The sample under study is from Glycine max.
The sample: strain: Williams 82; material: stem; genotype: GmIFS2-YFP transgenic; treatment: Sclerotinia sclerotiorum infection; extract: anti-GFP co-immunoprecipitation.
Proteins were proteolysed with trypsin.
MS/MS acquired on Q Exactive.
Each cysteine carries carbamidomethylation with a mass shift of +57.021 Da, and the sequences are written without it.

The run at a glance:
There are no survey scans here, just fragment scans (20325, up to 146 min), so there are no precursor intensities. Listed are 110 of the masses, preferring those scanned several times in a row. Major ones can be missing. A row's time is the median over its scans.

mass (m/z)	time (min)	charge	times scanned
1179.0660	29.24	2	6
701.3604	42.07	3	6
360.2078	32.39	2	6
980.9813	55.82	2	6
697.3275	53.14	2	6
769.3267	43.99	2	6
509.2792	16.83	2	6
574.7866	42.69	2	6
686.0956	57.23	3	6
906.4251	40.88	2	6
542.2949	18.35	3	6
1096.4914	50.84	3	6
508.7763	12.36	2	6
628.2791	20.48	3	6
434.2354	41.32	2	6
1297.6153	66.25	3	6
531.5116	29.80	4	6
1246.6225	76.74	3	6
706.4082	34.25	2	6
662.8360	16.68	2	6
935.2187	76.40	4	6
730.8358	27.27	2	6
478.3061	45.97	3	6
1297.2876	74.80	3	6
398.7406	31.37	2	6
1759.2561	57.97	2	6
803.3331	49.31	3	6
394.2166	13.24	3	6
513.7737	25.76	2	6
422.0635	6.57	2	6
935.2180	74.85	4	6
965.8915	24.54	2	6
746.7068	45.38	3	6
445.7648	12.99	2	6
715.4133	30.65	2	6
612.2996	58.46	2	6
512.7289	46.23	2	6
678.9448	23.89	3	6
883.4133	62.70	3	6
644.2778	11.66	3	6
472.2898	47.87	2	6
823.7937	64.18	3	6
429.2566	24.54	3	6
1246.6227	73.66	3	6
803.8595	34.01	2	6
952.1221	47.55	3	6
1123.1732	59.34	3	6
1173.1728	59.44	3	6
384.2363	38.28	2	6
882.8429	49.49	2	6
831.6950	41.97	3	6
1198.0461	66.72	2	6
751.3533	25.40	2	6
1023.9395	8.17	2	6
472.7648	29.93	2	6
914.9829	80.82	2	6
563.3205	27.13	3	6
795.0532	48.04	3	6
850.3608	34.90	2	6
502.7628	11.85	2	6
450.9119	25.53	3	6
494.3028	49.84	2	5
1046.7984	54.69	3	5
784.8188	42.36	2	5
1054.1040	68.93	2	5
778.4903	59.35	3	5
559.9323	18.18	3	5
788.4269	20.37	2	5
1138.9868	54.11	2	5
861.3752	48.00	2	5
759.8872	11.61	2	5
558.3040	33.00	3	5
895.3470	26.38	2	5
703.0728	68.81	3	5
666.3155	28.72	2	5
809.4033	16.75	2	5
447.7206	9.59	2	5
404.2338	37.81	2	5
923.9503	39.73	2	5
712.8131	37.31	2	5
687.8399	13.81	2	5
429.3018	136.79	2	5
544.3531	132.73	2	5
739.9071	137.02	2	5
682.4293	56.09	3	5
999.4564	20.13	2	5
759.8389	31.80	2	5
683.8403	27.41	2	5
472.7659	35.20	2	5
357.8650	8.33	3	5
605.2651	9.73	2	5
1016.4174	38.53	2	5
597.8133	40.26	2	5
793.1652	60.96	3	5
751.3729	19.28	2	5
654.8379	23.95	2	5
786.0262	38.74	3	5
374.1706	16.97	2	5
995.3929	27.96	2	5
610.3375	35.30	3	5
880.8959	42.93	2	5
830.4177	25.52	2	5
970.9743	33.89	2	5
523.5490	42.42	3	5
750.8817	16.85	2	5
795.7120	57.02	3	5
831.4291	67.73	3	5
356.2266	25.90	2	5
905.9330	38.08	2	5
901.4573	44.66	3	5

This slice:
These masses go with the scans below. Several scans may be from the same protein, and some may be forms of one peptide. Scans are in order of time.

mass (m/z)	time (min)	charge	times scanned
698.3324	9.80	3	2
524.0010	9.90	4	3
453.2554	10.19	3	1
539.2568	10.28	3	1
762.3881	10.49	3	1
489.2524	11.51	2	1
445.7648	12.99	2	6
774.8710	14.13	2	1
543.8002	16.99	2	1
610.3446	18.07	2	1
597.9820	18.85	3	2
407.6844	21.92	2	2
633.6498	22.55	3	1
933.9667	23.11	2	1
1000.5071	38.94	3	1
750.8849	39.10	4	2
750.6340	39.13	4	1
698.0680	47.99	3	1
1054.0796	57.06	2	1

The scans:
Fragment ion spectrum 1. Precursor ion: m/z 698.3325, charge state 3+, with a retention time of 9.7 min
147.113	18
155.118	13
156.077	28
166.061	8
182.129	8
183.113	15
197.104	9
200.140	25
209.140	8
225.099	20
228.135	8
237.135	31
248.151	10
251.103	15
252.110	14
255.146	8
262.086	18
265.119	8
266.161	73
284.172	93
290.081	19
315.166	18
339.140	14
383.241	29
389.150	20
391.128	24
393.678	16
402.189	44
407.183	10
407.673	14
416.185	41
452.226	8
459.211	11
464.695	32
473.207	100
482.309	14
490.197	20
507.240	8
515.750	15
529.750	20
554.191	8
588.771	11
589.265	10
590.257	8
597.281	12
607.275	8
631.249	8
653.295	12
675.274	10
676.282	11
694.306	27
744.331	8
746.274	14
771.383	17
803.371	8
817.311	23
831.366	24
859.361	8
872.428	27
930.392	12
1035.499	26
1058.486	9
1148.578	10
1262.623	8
First choice: KADYESHNLYTCEVVHK (near certain, 99%)
Ion assignments: {"b8^2": 473.207, "y2": 284.172, "y2-H2O": 266.161, "b7^2": 416.185, "b8-NH3^2": 464.695, "internal VH": 237.135, "y3": 383.241, "y7": 872.428, "b6": 694.306, "y8": 1035.499, "b2": 200.140, "internal TCE": 391.128, "b7": 831.366, "b9^2": 529.750, "internal TCEV": 490.197, "internal SH": 225.099, "internal CEV": 389.150, "internal CE": 290.081, "y1": 147.113, "b3": 315.166, "internal TC": 262.086, "y6": 771.383, "b2-NH3": 183.113, "b7-NH3^2": 407.673, "internal HN": 252.110, "y4": 482.309, "b6-NH3^2": 339.140, "b11-NH3^2": 653.295, "b5-H2O": 589.265, "y9": 1148.578, "b7-H2O^2": 407.183, "b9": 1058.486, "internal SH-CO": 197.104, "internal YTCE": 554.191, "internal VH-CO": 209.140, "y10": 1262.623, "internal SHNL": 452.226, "b2-H2O": 182.129, "b5": 607.275, "internal NL": 228.135, "a7": 803.371, "internal YT": 265.119}

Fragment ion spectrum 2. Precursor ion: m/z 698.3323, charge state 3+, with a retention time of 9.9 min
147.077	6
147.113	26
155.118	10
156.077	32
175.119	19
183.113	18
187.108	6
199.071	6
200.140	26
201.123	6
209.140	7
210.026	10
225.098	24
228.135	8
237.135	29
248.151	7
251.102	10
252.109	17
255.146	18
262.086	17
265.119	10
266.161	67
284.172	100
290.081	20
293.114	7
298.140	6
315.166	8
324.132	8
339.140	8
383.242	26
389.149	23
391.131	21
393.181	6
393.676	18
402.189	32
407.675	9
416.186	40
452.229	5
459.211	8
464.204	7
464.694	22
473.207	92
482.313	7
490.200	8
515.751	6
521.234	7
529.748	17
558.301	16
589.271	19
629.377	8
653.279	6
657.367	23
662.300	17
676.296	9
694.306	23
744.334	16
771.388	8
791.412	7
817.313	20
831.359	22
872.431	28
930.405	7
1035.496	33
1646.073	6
The same precursor as scan 1 and at about the same time. The peaks in common include scan 1's b9^2, y1, y2, y3, y4, y6, y7 and y8.
First choice: KADYESHNLYTCEVVHK (near certain, 99%)
Ion assignments: {"y2": 284.172, "b8^2": 473.207, "y2-H2O": 266.161, "b7^2": 416.186, "y8": 1035.496, "internal VH": 237.135, "y7": 872.431, "y3": 383.242, "y1": 147.113, "b2": 200.140, "internal SH": 225.098, "b6": 694.306, "internal CEV": 389.149, "b8-NH3^2": 464.694, "b7": 831.359, "internal TCE": 391.131, "internal CE": 290.081, "b5-H2O": 589.271, "b2-NH3": 183.113, "b9^2": 529.748, "internal HN": 252.109, "internal TC": 262.086, "internal YT": 265.119, "b7-NH3^2": 407.675, "b6-H2O": 676.296, "y6": 771.388, "b3": 315.166, "internal NL": 228.135, "b6-NH3^2": 339.140, "internal TCEV": 490.200, "internal VH-CO": 209.140, "b9-NH3^2": 521.234, "y4": 482.313, "internal YE": 293.114, "b8-H2O^2": 464.204, "b3-NH3": 298.140, "internal SHNL": 452.229}

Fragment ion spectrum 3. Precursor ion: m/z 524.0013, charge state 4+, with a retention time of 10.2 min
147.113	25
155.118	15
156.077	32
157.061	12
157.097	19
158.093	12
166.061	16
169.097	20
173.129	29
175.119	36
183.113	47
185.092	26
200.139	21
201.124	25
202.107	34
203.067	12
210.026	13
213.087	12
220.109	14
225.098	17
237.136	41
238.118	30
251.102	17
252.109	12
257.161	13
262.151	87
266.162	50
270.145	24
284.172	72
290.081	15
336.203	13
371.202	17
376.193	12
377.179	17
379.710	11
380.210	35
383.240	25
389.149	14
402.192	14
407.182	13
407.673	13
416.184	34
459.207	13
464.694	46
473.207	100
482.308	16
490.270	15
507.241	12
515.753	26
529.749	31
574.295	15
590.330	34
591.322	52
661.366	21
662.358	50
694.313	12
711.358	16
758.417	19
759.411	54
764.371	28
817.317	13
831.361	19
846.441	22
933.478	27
The same neutral mass as scan 1, in a different charge state. Recurring here: that scan's b7, b7^2, b8^2, b9^2, y1, y2, y3 and y4.
First choice: KADYESHNLYTCEVVHK (near certain, 99%)
Ion assignments: {"b8^2": 473.207, "y2": 284.172, "y2-H2O": 266.162, "b2-NH3": 183.113, "b8-NH3^2": 464.694, "b7^2": 416.184, "b9^2": 529.749, "y1": 147.113, "y3": 383.240, "b2": 200.139, "b7": 831.361, "y4": 482.308, "internal CEV": 389.149, "b7-NH3^2": 407.673, "internal VVH": 336.203, "b7-H2O^2": 407.182}

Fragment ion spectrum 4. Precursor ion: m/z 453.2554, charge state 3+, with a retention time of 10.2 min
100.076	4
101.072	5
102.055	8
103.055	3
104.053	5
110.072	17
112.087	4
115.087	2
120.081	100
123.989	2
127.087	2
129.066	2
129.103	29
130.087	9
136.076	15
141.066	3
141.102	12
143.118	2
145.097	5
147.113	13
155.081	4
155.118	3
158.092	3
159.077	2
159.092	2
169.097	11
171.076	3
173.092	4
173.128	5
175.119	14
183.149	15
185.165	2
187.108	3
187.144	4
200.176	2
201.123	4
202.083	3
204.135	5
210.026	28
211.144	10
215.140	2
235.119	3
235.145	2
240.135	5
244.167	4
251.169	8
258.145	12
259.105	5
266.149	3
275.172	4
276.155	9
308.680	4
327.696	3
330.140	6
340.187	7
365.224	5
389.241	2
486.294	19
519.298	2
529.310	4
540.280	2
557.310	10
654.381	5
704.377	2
First choice: KVNSGAFPAPIEK (near certain, 99%)
Ion assignments: {"imm(F)": 120.081, "y1-H2O": 129.103, "y4": 486.294, "y1": 147.113, "y2-H2O": 258.145, "internal PA-CO": 141.102, "internal PA": 169.097, "b6": 557.310, "b2-NH3": 211.144, "y1-NH3": 130.087, "y2": 276.155, "imm(E)": 102.055, "internal PIE": 340.187, "internal NSGA": 330.140, "internal GA-CO": 101.072, "y6": 654.381, "internal NSG": 259.105, "a6": 529.310, "internal PAP": 266.149, "y6^2": 327.696, "internal NS": 202.083, "y3": 389.241, "b7": 704.377, "internal GA": 129.066, "b6-NH3": 540.280, "a2": 200.176}

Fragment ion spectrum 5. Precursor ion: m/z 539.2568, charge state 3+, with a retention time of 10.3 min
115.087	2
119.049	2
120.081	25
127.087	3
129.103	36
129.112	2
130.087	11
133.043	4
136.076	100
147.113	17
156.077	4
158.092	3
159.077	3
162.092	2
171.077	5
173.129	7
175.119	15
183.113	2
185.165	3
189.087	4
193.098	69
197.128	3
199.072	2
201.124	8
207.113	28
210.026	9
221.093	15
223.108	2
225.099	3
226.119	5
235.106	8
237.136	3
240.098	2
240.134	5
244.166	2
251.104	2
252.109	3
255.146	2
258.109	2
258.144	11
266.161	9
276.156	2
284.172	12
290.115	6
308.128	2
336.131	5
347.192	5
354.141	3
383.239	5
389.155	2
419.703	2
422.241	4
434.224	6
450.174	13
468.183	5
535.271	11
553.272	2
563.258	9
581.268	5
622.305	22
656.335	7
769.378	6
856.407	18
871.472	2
Against scan 2, this peptide measures about 477.23 Da lighter. The peaks in common include scan 2's y1, y2 and y3. Shifted by that mass: scan 2's b7 to 354.141 (b3 here).
First choice: ESHNLYTCEVVHK (near certain, 99%)
Ion assignments: {"imm(Y)": 136.076, "y1-H2O": 129.103, "y1": 147.113, "b4-H2O": 450.174, "y2": 284.172, "y1-NH3": 130.087, "b5-H2O": 563.258, "y2-H2O": 266.161, "b5": 581.268, "b4": 468.183, "y3": 383.239, "b3-H2O": 336.131, "imm(C(cam))": 133.043, "a2": 189.087, "b3": 354.141, "b2-H2O": 199.072, "a5": 553.272}

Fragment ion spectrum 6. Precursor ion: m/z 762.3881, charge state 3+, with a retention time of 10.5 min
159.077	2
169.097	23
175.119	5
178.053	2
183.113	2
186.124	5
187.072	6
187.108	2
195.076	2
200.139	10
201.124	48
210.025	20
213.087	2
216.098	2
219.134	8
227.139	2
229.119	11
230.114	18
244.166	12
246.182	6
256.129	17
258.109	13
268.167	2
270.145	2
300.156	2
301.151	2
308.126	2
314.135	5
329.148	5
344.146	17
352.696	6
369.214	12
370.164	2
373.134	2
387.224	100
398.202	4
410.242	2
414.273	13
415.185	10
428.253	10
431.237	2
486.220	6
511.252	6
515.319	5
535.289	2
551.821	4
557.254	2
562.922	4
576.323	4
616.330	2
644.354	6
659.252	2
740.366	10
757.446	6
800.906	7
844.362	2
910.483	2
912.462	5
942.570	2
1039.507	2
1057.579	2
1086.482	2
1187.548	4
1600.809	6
First choice: DIDAAAKPTDTEDGKLETPAVK (near certain, 99%)
Source protein: Cytochrome b5 heme-binding domain-containing protein (LOC100788825, I1NGS1)
Ion assignments: {"a2": 201.124, "b3": 344.146, "internal DAA": 258.109, "y4": 414.273, "internal TPAV": 369.214, "b2": 229.119, "b4": 415.185, "internal GKLE": 428.253, "y15^2": 800.906, "y6": 644.354, "y15": 1600.809, "b5": 486.220, "y7": 757.446, "y2": 246.182, "internal DAAA": 329.148, "y5": 515.319, "internal PTD": 314.135, "b6": 557.254, "y9": 942.570, "internal TPA": 270.145, "y10": 1057.579, "internal PTDTED": 659.252, "internal DGK": 301.151, "internal PAV": 268.167, "internal IDA": 300.156}

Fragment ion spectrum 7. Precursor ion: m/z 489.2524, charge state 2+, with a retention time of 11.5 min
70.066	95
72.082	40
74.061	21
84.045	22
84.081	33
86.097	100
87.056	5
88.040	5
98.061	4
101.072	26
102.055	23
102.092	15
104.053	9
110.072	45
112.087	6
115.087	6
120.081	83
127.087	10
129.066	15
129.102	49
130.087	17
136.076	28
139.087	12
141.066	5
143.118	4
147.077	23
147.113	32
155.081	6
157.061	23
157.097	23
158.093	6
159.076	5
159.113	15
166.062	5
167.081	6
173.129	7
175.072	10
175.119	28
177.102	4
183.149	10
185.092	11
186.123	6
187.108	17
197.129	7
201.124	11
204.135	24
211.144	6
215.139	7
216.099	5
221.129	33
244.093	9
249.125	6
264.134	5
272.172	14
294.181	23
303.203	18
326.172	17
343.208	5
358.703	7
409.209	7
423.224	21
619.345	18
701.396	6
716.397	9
First choice: SSSPPIDFK (near certain, 99%)
Source protein: Tyrosinase copper-binding domain-containing protein (LOC100037473, A0A0R0JCW2)
Ion assignments: {"imm(L/I)": 86.097, "imm(P)": 70.066, "imm(F)": 120.081, "y1-H2O": 129.102, "imm(K-NH3)": 84.081, "y1": 147.113, "y2": 294.181, "b2-H2O": 157.061, "a2": 147.077, "internal PPID": 423.224, "y5": 619.345, "y1-NH3": 130.087, "internal PID": 326.172, "b2": 175.072, "y6": 716.397, "b3-H2O": 244.093, "y3": 409.209, "y6^2": 358.703, "imm(D)": 88.040}

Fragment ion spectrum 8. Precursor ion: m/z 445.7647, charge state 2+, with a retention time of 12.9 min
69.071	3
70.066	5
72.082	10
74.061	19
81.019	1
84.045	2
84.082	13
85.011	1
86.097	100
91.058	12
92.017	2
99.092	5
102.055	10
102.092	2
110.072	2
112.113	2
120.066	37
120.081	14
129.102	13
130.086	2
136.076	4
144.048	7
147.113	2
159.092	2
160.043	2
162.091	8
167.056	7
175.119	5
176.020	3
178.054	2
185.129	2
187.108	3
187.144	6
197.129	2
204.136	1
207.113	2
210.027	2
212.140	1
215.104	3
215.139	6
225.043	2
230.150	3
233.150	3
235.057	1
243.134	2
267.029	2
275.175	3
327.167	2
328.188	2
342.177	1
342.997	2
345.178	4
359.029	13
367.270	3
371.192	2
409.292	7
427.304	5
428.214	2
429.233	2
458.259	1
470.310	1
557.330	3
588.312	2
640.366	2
First choice: TKDVLTIT (very likely, 95%)
Ion assignments: {"imm(L/I)": 86.097, "y1": 120.066, "a1": 74.061, "imm(K-NH3)": 84.082, "imm(V)": 72.082, "y1-H2O": 102.055, "y2-H2O": 215.139, "b3": 345.178, "internal DV": 215.104, "b2": 230.150, "internal DV-CO": 187.108, "y2": 233.150, "b5": 557.330, "internal DVL": 328.188, "b3-H2O": 327.167, "internal DVLT": 429.233, "b6-H2O": 640.366, "b2-H2O": 212.140}

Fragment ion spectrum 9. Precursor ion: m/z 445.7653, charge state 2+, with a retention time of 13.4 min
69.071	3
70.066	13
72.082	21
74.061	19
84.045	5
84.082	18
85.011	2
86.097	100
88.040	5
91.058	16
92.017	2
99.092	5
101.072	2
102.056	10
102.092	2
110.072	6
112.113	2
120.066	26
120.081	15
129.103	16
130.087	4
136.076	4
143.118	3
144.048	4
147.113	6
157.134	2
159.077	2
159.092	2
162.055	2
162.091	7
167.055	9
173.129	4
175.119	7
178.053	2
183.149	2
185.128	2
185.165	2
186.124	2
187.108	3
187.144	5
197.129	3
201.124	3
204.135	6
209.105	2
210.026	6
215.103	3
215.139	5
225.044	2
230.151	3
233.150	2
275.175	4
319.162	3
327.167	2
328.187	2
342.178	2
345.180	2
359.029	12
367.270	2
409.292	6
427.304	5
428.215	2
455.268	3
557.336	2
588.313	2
Same precursor as scan 8. Recurring here: that scan's b2, b3, b5, y1 and y2.
First choice: TKDVLTIT (toss-up, 55%)
Ion assignments: {"imm(L/I)": 86.097, "y1": 120.066, "imm(V)": 72.082, "a1": 74.061, "imm(K-NH3)": 84.082, "y1-H2O": 102.056, "y2-H2O": 215.139, "imm(D)": 88.040, "internal DV": 215.103, "internal DV-CO": 187.108, "b2": 230.151, "b3": 345.180, "y2": 233.150, "internal DVL": 328.187, "b3-H2O": 327.167, "b5": 557.336}

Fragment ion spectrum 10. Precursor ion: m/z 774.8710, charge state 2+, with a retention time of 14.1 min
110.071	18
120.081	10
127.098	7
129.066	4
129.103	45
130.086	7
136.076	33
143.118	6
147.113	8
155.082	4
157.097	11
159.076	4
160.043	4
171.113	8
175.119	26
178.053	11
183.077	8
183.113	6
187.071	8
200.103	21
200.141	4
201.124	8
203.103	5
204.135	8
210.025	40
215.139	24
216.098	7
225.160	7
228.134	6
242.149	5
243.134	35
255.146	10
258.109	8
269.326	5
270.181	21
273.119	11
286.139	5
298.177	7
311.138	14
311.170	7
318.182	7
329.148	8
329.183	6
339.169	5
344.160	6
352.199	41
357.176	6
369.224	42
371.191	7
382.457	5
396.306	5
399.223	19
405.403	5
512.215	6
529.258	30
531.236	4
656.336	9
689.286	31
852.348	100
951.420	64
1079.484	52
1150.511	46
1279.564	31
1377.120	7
First choice: GVIEAQVYCCPPR (near certain, 99%)
Source protein: Tyrosinase copper-binding domain-containing protein (LOC100037473, A0A0R0JCW2)
Ion assignments: {"y6": 852.348, "y7": 951.420, "y8": 1079.484, "y9": 1150.511, "a2": 129.103, "y3": 369.224, "y3-NH3": 352.199, "internal IE": 243.134, "imm(Y)": 136.076, "y5": 689.286, "y10": 1279.564, "y4": 529.258, "y1": 175.119, "internal IE-CO": 215.139, "internal AQ": 200.103, "b3": 270.181, "b4": 399.223, "internal EAQ-H2O": 311.138, "b2": 157.097, "y2-NH3": 255.146, "internal EAQ": 329.148, "internal QV": 228.134, "internal QV-CO": 200.141}

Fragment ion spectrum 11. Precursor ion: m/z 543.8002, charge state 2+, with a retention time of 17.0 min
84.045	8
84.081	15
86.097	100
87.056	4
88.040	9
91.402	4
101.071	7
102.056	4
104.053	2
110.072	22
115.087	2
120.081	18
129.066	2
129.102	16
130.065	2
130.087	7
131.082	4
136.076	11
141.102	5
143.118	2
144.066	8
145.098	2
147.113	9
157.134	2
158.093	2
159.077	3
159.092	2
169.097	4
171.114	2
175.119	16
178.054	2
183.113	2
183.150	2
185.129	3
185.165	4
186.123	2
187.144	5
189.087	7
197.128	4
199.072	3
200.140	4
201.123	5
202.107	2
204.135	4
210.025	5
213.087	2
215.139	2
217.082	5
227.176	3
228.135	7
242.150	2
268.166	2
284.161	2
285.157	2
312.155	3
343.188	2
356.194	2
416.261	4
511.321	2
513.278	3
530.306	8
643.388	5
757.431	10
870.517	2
First choice: DTININGLAR (near certain, 99%)
Source protein: Seed linoleate 9S-lipoxygenase (LOX1.4, P24095)
Ion assignments: {"imm(L/I)": 86.097, "y1": 175.119, "y7": 757.431, "a1": 88.040, "y5": 530.306, "internal IN": 228.135, "a2": 189.087, "y6": 643.388, "internal TI-CO": 187.144, "b2": 217.082, "internal IN-CO": 200.140, "y4": 416.261, "imm(N)": 87.056, "internal TI-H2O": 197.128, "b2-H2O": 199.072, "y5-NH3": 513.278, "b3-H2O": 312.155, "internal LA": 185.129, "internal ING": 285.157, "internal TI": 215.139, "internal LA-CO": 157.134, "internal GL-CO": 143.118, "y1-NH3": 158.093, "internal NGLA": 356.194, "y8": 870.517, "internal GL": 171.114, "internal GLA": 242.150}

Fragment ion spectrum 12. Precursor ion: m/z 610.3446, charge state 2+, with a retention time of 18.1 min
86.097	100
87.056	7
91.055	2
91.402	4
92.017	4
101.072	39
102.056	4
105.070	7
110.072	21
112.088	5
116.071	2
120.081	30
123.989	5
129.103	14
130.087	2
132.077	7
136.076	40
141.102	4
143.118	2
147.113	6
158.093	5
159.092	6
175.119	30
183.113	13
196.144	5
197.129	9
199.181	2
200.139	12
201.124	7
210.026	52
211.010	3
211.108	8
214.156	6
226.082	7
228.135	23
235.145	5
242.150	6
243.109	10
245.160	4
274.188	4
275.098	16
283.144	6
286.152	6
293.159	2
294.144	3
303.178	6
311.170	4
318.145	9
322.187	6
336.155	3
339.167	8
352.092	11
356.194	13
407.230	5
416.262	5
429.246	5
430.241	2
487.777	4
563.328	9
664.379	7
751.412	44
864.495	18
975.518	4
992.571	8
First choice: LNQISTFIQR (near certain, 99%)
Source protein: Cytochrome c oxidase subunit 2, mitochondrial (COX2, Q02226)
Ion assignments: {"imm(L/I)": 86.097, "y6": 751.412, "imm(Q)": 101.072, "y1": 175.119, "imm(F)": 120.081, "b2": 228.135, "y7": 864.495, "internal IS-H2O": 183.113, "b3": 356.194, "a2": 200.139, "internal NQ": 243.109, "y4": 563.328, "internal STF-H2O": 318.145, "b2-NH3": 211.108, "b3-NH3": 339.167, "y5": 664.379, "internal IS": 201.124, "imm(N)": 87.056, "y2-NH3": 286.152, "y2": 303.178, "internal QI-CO": 214.156, "internal QI": 242.150, "imm(R-NH3)": 112.088, "y1-NH3": 158.093, "y3": 416.262, "y8-H2O^2": 487.777, "y8-NH3": 975.518, "internal STF": 336.155}

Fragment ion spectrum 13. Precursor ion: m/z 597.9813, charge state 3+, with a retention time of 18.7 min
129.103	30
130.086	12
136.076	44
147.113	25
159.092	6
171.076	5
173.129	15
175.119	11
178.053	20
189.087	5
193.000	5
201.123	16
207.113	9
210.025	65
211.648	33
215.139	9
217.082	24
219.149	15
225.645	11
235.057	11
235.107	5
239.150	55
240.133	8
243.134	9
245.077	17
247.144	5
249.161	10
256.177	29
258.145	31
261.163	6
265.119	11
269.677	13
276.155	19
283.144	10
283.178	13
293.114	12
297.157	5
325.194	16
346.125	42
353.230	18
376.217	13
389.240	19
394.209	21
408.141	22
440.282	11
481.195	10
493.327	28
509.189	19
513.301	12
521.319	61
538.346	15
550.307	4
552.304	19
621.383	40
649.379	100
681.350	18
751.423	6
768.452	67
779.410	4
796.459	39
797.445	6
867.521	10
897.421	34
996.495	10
First choice: VRPPAQFVTDEYLEK (near certain, 99%)
Source protein: Tyrosinase copper-binding domain-containing protein (LOC100037473, A0A0R0JCW2)
Ion assignments: {"b6": 649.379, "b5": 521.319, "b2-NH3": 239.150, "imm(Y)": 136.076, "internal TDE": 346.125, "a6": 621.383, "y7": 897.421, "y2-H2O": 258.145, "y1-H2O": 129.103, "b2": 256.177, "a5": 493.327, "y1": 147.113, "internal TD": 217.082, "internal DEY": 408.141, "internal PPAQ": 394.209, "y2": 276.155, "y3": 389.240, "internal TDEY": 509.189, "y4": 552.304, "y5": 681.350, "b3": 353.230, "internal DE": 245.077, "b6^2": 325.194, "internal VT": 201.123, "internal FV-CO": 219.149, "internal VT-CO": 173.129, "y1-NH3": 130.086, "internal EY": 293.114, "internal EY-CO": 265.119, "b4^2": 225.645, "y8": 996.495, "internal LE-CO": 215.139, "internal LE": 243.134, "b5^2": 261.163, "internal FV": 247.144, "internal PAQ": 297.157, "internal TD-CO": 189.087}

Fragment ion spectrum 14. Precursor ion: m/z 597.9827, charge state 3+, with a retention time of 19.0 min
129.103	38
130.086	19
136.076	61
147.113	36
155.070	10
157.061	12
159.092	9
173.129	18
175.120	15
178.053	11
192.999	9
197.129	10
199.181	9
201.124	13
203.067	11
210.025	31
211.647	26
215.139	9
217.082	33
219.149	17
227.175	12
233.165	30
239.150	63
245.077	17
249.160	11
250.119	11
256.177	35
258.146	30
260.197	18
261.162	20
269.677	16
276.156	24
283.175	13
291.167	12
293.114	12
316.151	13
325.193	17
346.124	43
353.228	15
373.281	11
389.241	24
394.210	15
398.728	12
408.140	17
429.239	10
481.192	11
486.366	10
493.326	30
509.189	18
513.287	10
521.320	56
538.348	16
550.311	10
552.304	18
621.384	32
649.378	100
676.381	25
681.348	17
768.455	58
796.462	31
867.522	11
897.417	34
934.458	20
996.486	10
The same precursor as scan 13 and at about the same time. The peaks in common include that scan's b6^2, y1, y2, y3, y4, y5, y7 and y8.
First choice: VRPPAQFVTDEYLEK (near certain, 99%)
Source protein: Tyrosinase copper-binding domain-containing protein (LOC100037473, A0A0R0JCW2)
Ion assignments: {"b6": 649.378, "b2-NH3": 239.150, "imm(Y)": 136.076, "b5": 521.320, "internal TDE": 346.124, "y1-H2O": 129.103, "y1": 147.113, "b2": 256.177, "y7": 897.417, "internal TD": 217.082, "a6": 621.384, "a5": 493.326, "y2-H2O": 258.146, "y2": 276.156, "y3": 389.241, "b5^2": 261.162, "y1-NH3": 130.086, "internal TDEY": 509.189, "internal VT-CO": 173.129, "y4": 552.304, "internal DE": 245.077, "b6^2": 325.193, "internal DEY": 408.140, "y5": 681.348, "internal PPAQ": 394.210, "b3": 353.228, "internal VT": 201.124, "internal VTD": 316.151, "b7^2": 398.728, "internal EY": 293.114, "y8": 996.486}

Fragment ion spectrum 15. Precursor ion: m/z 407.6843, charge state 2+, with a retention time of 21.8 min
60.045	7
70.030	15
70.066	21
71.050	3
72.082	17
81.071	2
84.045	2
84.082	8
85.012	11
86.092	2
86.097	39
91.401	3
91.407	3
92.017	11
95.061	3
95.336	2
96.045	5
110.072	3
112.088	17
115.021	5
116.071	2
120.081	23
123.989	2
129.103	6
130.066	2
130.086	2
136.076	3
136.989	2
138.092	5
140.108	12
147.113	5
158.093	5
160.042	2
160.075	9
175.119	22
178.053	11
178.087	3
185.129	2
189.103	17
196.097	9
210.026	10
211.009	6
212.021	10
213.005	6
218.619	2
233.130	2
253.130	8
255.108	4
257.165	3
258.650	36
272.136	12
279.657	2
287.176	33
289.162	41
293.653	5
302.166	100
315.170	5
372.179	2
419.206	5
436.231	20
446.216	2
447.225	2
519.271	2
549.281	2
First choice: unknown

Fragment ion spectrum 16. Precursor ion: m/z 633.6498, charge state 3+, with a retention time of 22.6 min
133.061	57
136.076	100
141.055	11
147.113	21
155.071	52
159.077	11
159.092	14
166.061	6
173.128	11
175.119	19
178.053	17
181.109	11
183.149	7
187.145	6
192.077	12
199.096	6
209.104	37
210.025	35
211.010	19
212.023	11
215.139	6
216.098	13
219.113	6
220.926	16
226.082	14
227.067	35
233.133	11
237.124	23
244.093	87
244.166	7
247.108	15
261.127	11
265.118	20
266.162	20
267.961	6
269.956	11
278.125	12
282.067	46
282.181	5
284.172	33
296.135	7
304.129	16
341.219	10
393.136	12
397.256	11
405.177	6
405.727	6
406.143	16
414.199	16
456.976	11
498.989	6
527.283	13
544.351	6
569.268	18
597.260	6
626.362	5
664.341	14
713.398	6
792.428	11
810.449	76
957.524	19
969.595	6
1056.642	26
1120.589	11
First choice: DQIGTYTYFPSTQLHK (near certain, 99%)
Source protein: Uncharacterized protein (LOC100782355, I1J937)
Ion assignments: {"imm(Y)": 136.076, "b2": 244.093, "y7": 810.449, "b2-NH3": 227.067, "y2": 284.172, "y1": 147.113, "y2-H2O": 266.162, "y8": 957.524, "b4": 414.199, "b2-H2O": 226.082, "internal PSTQLH": 664.341, "a2": 216.098, "internal PSTQL": 527.283, "y9": 1120.589, "y3": 397.256, "y7^2": 405.727, "y6": 713.398, "y5": 626.362}

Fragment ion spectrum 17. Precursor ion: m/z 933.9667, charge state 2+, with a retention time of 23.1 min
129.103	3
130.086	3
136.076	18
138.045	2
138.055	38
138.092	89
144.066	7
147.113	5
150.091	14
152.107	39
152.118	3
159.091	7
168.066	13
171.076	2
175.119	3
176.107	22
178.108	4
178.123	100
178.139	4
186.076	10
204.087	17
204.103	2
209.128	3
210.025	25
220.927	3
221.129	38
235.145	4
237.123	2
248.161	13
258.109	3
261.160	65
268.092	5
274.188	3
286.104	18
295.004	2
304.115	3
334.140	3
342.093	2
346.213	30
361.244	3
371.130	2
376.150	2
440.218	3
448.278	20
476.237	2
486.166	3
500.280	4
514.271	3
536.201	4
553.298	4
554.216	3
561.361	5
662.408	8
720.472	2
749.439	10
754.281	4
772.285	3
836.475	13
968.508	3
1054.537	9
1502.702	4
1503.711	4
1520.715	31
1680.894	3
First choice: no peptide assigned

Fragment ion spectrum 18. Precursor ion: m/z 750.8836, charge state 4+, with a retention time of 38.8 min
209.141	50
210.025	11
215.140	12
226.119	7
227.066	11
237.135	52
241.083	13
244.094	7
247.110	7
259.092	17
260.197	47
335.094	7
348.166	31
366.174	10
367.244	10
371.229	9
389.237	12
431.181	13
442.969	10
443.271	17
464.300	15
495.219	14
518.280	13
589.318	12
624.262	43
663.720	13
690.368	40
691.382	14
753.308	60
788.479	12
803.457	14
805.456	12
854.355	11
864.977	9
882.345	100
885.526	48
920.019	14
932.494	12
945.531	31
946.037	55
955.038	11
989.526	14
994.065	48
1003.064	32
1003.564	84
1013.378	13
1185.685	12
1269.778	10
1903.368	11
First choice: HVEEEEEMPPLRPPVQLGEITAEELK at M+1 (near certain, 99%)
Source protein: Cytochrome b5 heme-binding domain-containing protein (LOC100788825, I1NGS1)
Ion assignments: {"b7": 882.345, "b6": 753.308, "y17^2 iso1": 946.037, "b2": 237.135, "a2": 209.141, "y18^2": 994.065, "y2": 260.197, "b5": 624.262, "y6": 690.368, "b3-H2O": 348.166, "y17^2": 945.531, "internal EE": 259.092, "internal PPLR": 464.300, "b4": 495.219, "y7": 803.457, "y9": 989.526, "y4": 518.280, "internal EE-H2O": 241.083, "b8": 1013.378, "y5": 589.318, "y3": 389.237, "y8": 932.494, "internal IT": 215.140, "a7": 854.355, "internal PLR": 367.244, "b3": 366.174, "y3-H2O": 371.229}

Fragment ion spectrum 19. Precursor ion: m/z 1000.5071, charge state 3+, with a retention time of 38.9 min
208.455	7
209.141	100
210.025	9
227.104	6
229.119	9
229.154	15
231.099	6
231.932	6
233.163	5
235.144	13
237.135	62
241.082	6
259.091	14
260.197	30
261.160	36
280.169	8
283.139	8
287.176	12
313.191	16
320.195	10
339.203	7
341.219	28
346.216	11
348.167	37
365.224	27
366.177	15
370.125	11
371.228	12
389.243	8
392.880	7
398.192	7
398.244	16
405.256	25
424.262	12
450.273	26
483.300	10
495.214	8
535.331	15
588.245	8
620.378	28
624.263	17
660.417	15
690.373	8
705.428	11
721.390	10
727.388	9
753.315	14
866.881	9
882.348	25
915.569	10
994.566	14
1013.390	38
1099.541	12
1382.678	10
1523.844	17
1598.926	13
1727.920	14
First choice: HVEEEEEMPPLRPPVQLGEITAEELK (very likely, 90%)
Source protein: Cytochrome b5 heme-binding domain-containing protein (LOC100788825, I1NGS1)
Ion assignments: {"a2": 209.141, "b2": 237.135, "b8": 1013.390, "b3-H2O": 348.167, "y2": 260.197, "internal VQL": 341.219, "b7": 882.348, "y14": 1523.844, "b5": 624.263, "internal PLRPPV": 660.417, "b3": 366.177, "internal EE": 259.091, "y3-H2O": 371.228, "internal VE": 229.119, "y3": 389.243, "y6": 690.373, "internal EE-CO": 231.099, "internal EE-H2O": 241.082}

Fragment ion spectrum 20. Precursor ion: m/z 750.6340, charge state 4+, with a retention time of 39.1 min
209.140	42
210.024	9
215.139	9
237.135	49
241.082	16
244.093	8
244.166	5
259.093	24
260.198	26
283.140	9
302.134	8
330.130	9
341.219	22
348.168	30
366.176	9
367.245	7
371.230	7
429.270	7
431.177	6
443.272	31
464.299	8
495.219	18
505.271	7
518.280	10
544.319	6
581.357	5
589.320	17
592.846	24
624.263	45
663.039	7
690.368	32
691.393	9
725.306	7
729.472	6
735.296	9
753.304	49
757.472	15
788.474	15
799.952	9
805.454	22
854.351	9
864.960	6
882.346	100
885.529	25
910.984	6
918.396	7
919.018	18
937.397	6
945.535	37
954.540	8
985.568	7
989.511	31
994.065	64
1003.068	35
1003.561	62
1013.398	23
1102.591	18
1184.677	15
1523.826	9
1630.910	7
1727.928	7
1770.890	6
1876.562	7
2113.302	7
Same neutral mass as scan 19, in a different charge state and at about the same time. Recurring here: scan 19's b2, b3, b5, b7, b8, y2, y6 and y14.
First choice: HVEEEEEMPPLRPPVQLGEITAEELK (near certain, 99%)
Source protein: Cytochrome b5 heme-binding domain-containing protein (LOC100788825, I1NGS1)
Ion assignments: {"b7": 882.346, "y18^2": 994.065, "b2": 237.135, "b6": 753.304, "b5": 624.263, "a2": 209.140, "y17^2": 945.535, "y6": 690.368, "y9": 989.511, "b3-H2O": 348.168, "y2": 260.198, "internal EE": 259.093, "b8": 1013.398, "internal VQL": 341.219, "b4": 495.219, "y10": 1102.591, "y5": 589.320, "internal EE-H2O": 241.082, "y4": 518.280, "a7": 854.351, "y14": 1523.826, "internal IT": 215.139, "b3": 366.176, "internal AEE": 330.130, "b6-H2O": 735.296, "internal PPLR": 464.299, "internal TAE": 302.134, "y18^3": 663.039, "internal PLR": 367.245, "y3-H2O": 371.230, "a6": 725.306, "internal TAEE": 431.177}

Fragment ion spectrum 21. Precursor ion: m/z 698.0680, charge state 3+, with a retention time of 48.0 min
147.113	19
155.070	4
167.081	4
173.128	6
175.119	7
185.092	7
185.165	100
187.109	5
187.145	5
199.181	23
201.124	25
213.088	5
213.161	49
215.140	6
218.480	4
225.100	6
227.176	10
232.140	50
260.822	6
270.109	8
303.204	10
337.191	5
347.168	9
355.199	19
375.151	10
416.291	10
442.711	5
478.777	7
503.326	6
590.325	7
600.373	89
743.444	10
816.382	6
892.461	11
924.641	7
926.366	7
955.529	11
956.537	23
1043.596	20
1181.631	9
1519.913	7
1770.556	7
First choice: VIITSADVLHSWAVPSLGVK (very likely, 90%)
Source protein: Cytochrome c oxidase subunit 2, mitochondrial (COX2, Q02226)
Ion assignments: {"a2": 185.165, "y6": 600.373, "b2": 213.161, "internal SL": 201.124, "internal II-CO": 199.181, "y10": 1043.596, "internal AVPS": 355.199, "y1": 147.113, "internal TSAD": 375.151, "internal II": 227.176, "y3": 303.204, "y4": 416.291, "y9^2": 478.777, "internal PS": 185.092, "internal SL-CO": 173.128, "y5": 503.326, "internal HS": 225.100, "internal IT": 215.140, "internal IT-CO": 187.145, "internal PS-H2O": 167.081}

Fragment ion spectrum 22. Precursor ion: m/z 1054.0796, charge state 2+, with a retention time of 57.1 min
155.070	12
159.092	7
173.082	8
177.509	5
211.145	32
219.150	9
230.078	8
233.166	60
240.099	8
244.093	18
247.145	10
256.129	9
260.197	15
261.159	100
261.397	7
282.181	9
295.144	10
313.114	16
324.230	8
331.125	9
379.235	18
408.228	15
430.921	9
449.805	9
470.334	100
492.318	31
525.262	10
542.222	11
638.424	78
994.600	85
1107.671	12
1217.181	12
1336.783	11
First choice: IFFVNDTYLPSATPAPLLK (very likely, 90%)
Source protein: Seed linoleate 9S-lipoxygenase (LOX1.4, P24095)
Ion assignments: {"y4": 470.334, "b2": 261.159, "y10": 994.600, "y6": 638.424, "a2": 233.166, "internal LP": 211.145, "internal PAPLL": 492.318, "internal PAPL": 379.235, "internal NDT-H2O": 313.114, "b3": 408.228, "y2": 260.197, "y11": 1107.671, "internal FV": 247.145, "internal FF": 295.144, "internal PSA": 256.129, "internal FV-CO": 219.150, "internal APL": 282.181, "internal NDT": 331.125, "internal ND": 230.078, "internal PLL": 324.230}

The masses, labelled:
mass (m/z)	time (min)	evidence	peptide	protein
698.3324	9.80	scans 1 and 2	KADYESHNLYTCEVVHK	-
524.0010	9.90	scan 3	KADYESHNLYTCEVVHK	-
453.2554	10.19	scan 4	KVNSGAFPAPIEK	-
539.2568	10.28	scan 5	ESHNLYTCEVVHK	-
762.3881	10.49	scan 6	DIDAAAKPTDTEDGKLETPAVK	Cytochrome b5 heme-binding domain-containing protein (I1NGS1)
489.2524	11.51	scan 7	SSSPPIDFK	Tyrosinase copper-binding domain-containing protein (A0A0R0JCW2)
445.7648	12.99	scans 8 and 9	TKDVLTIT	-
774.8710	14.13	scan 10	GVIEAQVYCCPPR	Tyrosinase copper-binding domain-containing protein (A0A0R0JCW2)
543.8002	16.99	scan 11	DTININGLAR	LOX1.4
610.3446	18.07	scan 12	LNQISTFIQR	COX2
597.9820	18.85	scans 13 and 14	VRPPAQFVTDEYLEK	Tyrosinase copper-binding domain-containing protein (A0A0R0JCW2)
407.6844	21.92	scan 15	unassigned	-
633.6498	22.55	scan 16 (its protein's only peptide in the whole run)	DQIGTYTYFPSTQLHK	Uncharacterized protein (I1J937) (rests on one peptide)
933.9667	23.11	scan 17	unassigned	-
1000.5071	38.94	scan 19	HVEEEEEMPPLRPPVQLGEITAEELK	Cytochrome b5 heme-binding domain-containing protein (I1NGS1)
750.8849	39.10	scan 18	HVEEEEEMPPLRPPVQLGEITAEELK at M+1	Cytochrome b5 heme-binding domain-containing protein (I1NGS1)
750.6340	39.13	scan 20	HVEEEEEMPPLRPPVQLGEITAEELK	Cytochrome b5 heme-binding domain-containing protein (I1NGS1)
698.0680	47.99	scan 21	VIITSADVLHSWAVPSLGVK	COX2
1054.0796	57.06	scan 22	IFFVNDTYLPSATPAPLLK	LOX1.4

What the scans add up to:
- Scans 6, 18, 19 and 20: 2 peptides of Cytochrome b5 heme-binding domain-containing protein (LOC100788825, I1NGS1). These scans cover residues 54-79 and 191-212 of its 225 residues.
- Scans 7, 10, 13 and 14: 3 peptides of Tyrosinase copper-binding domain-containing protein (LOC100037473, A0A0R0JCW2). These scans cover residues 91-112 and 121-135 of its 583 residues.
- Scans 11 and 22: 2 peptides of Seed linoleate 9S-lipoxygenase (LOX1.4, P24095). These scans cover residues 168-186 and 560-569 of its 864 residues.
- Scans 12 and 21: 2 peptides of Cytochrome c oxidase subunit 2, mitochondrial (COX2, Q02226). These scans cover residues 318-337 and 345-354 of its 394 residues.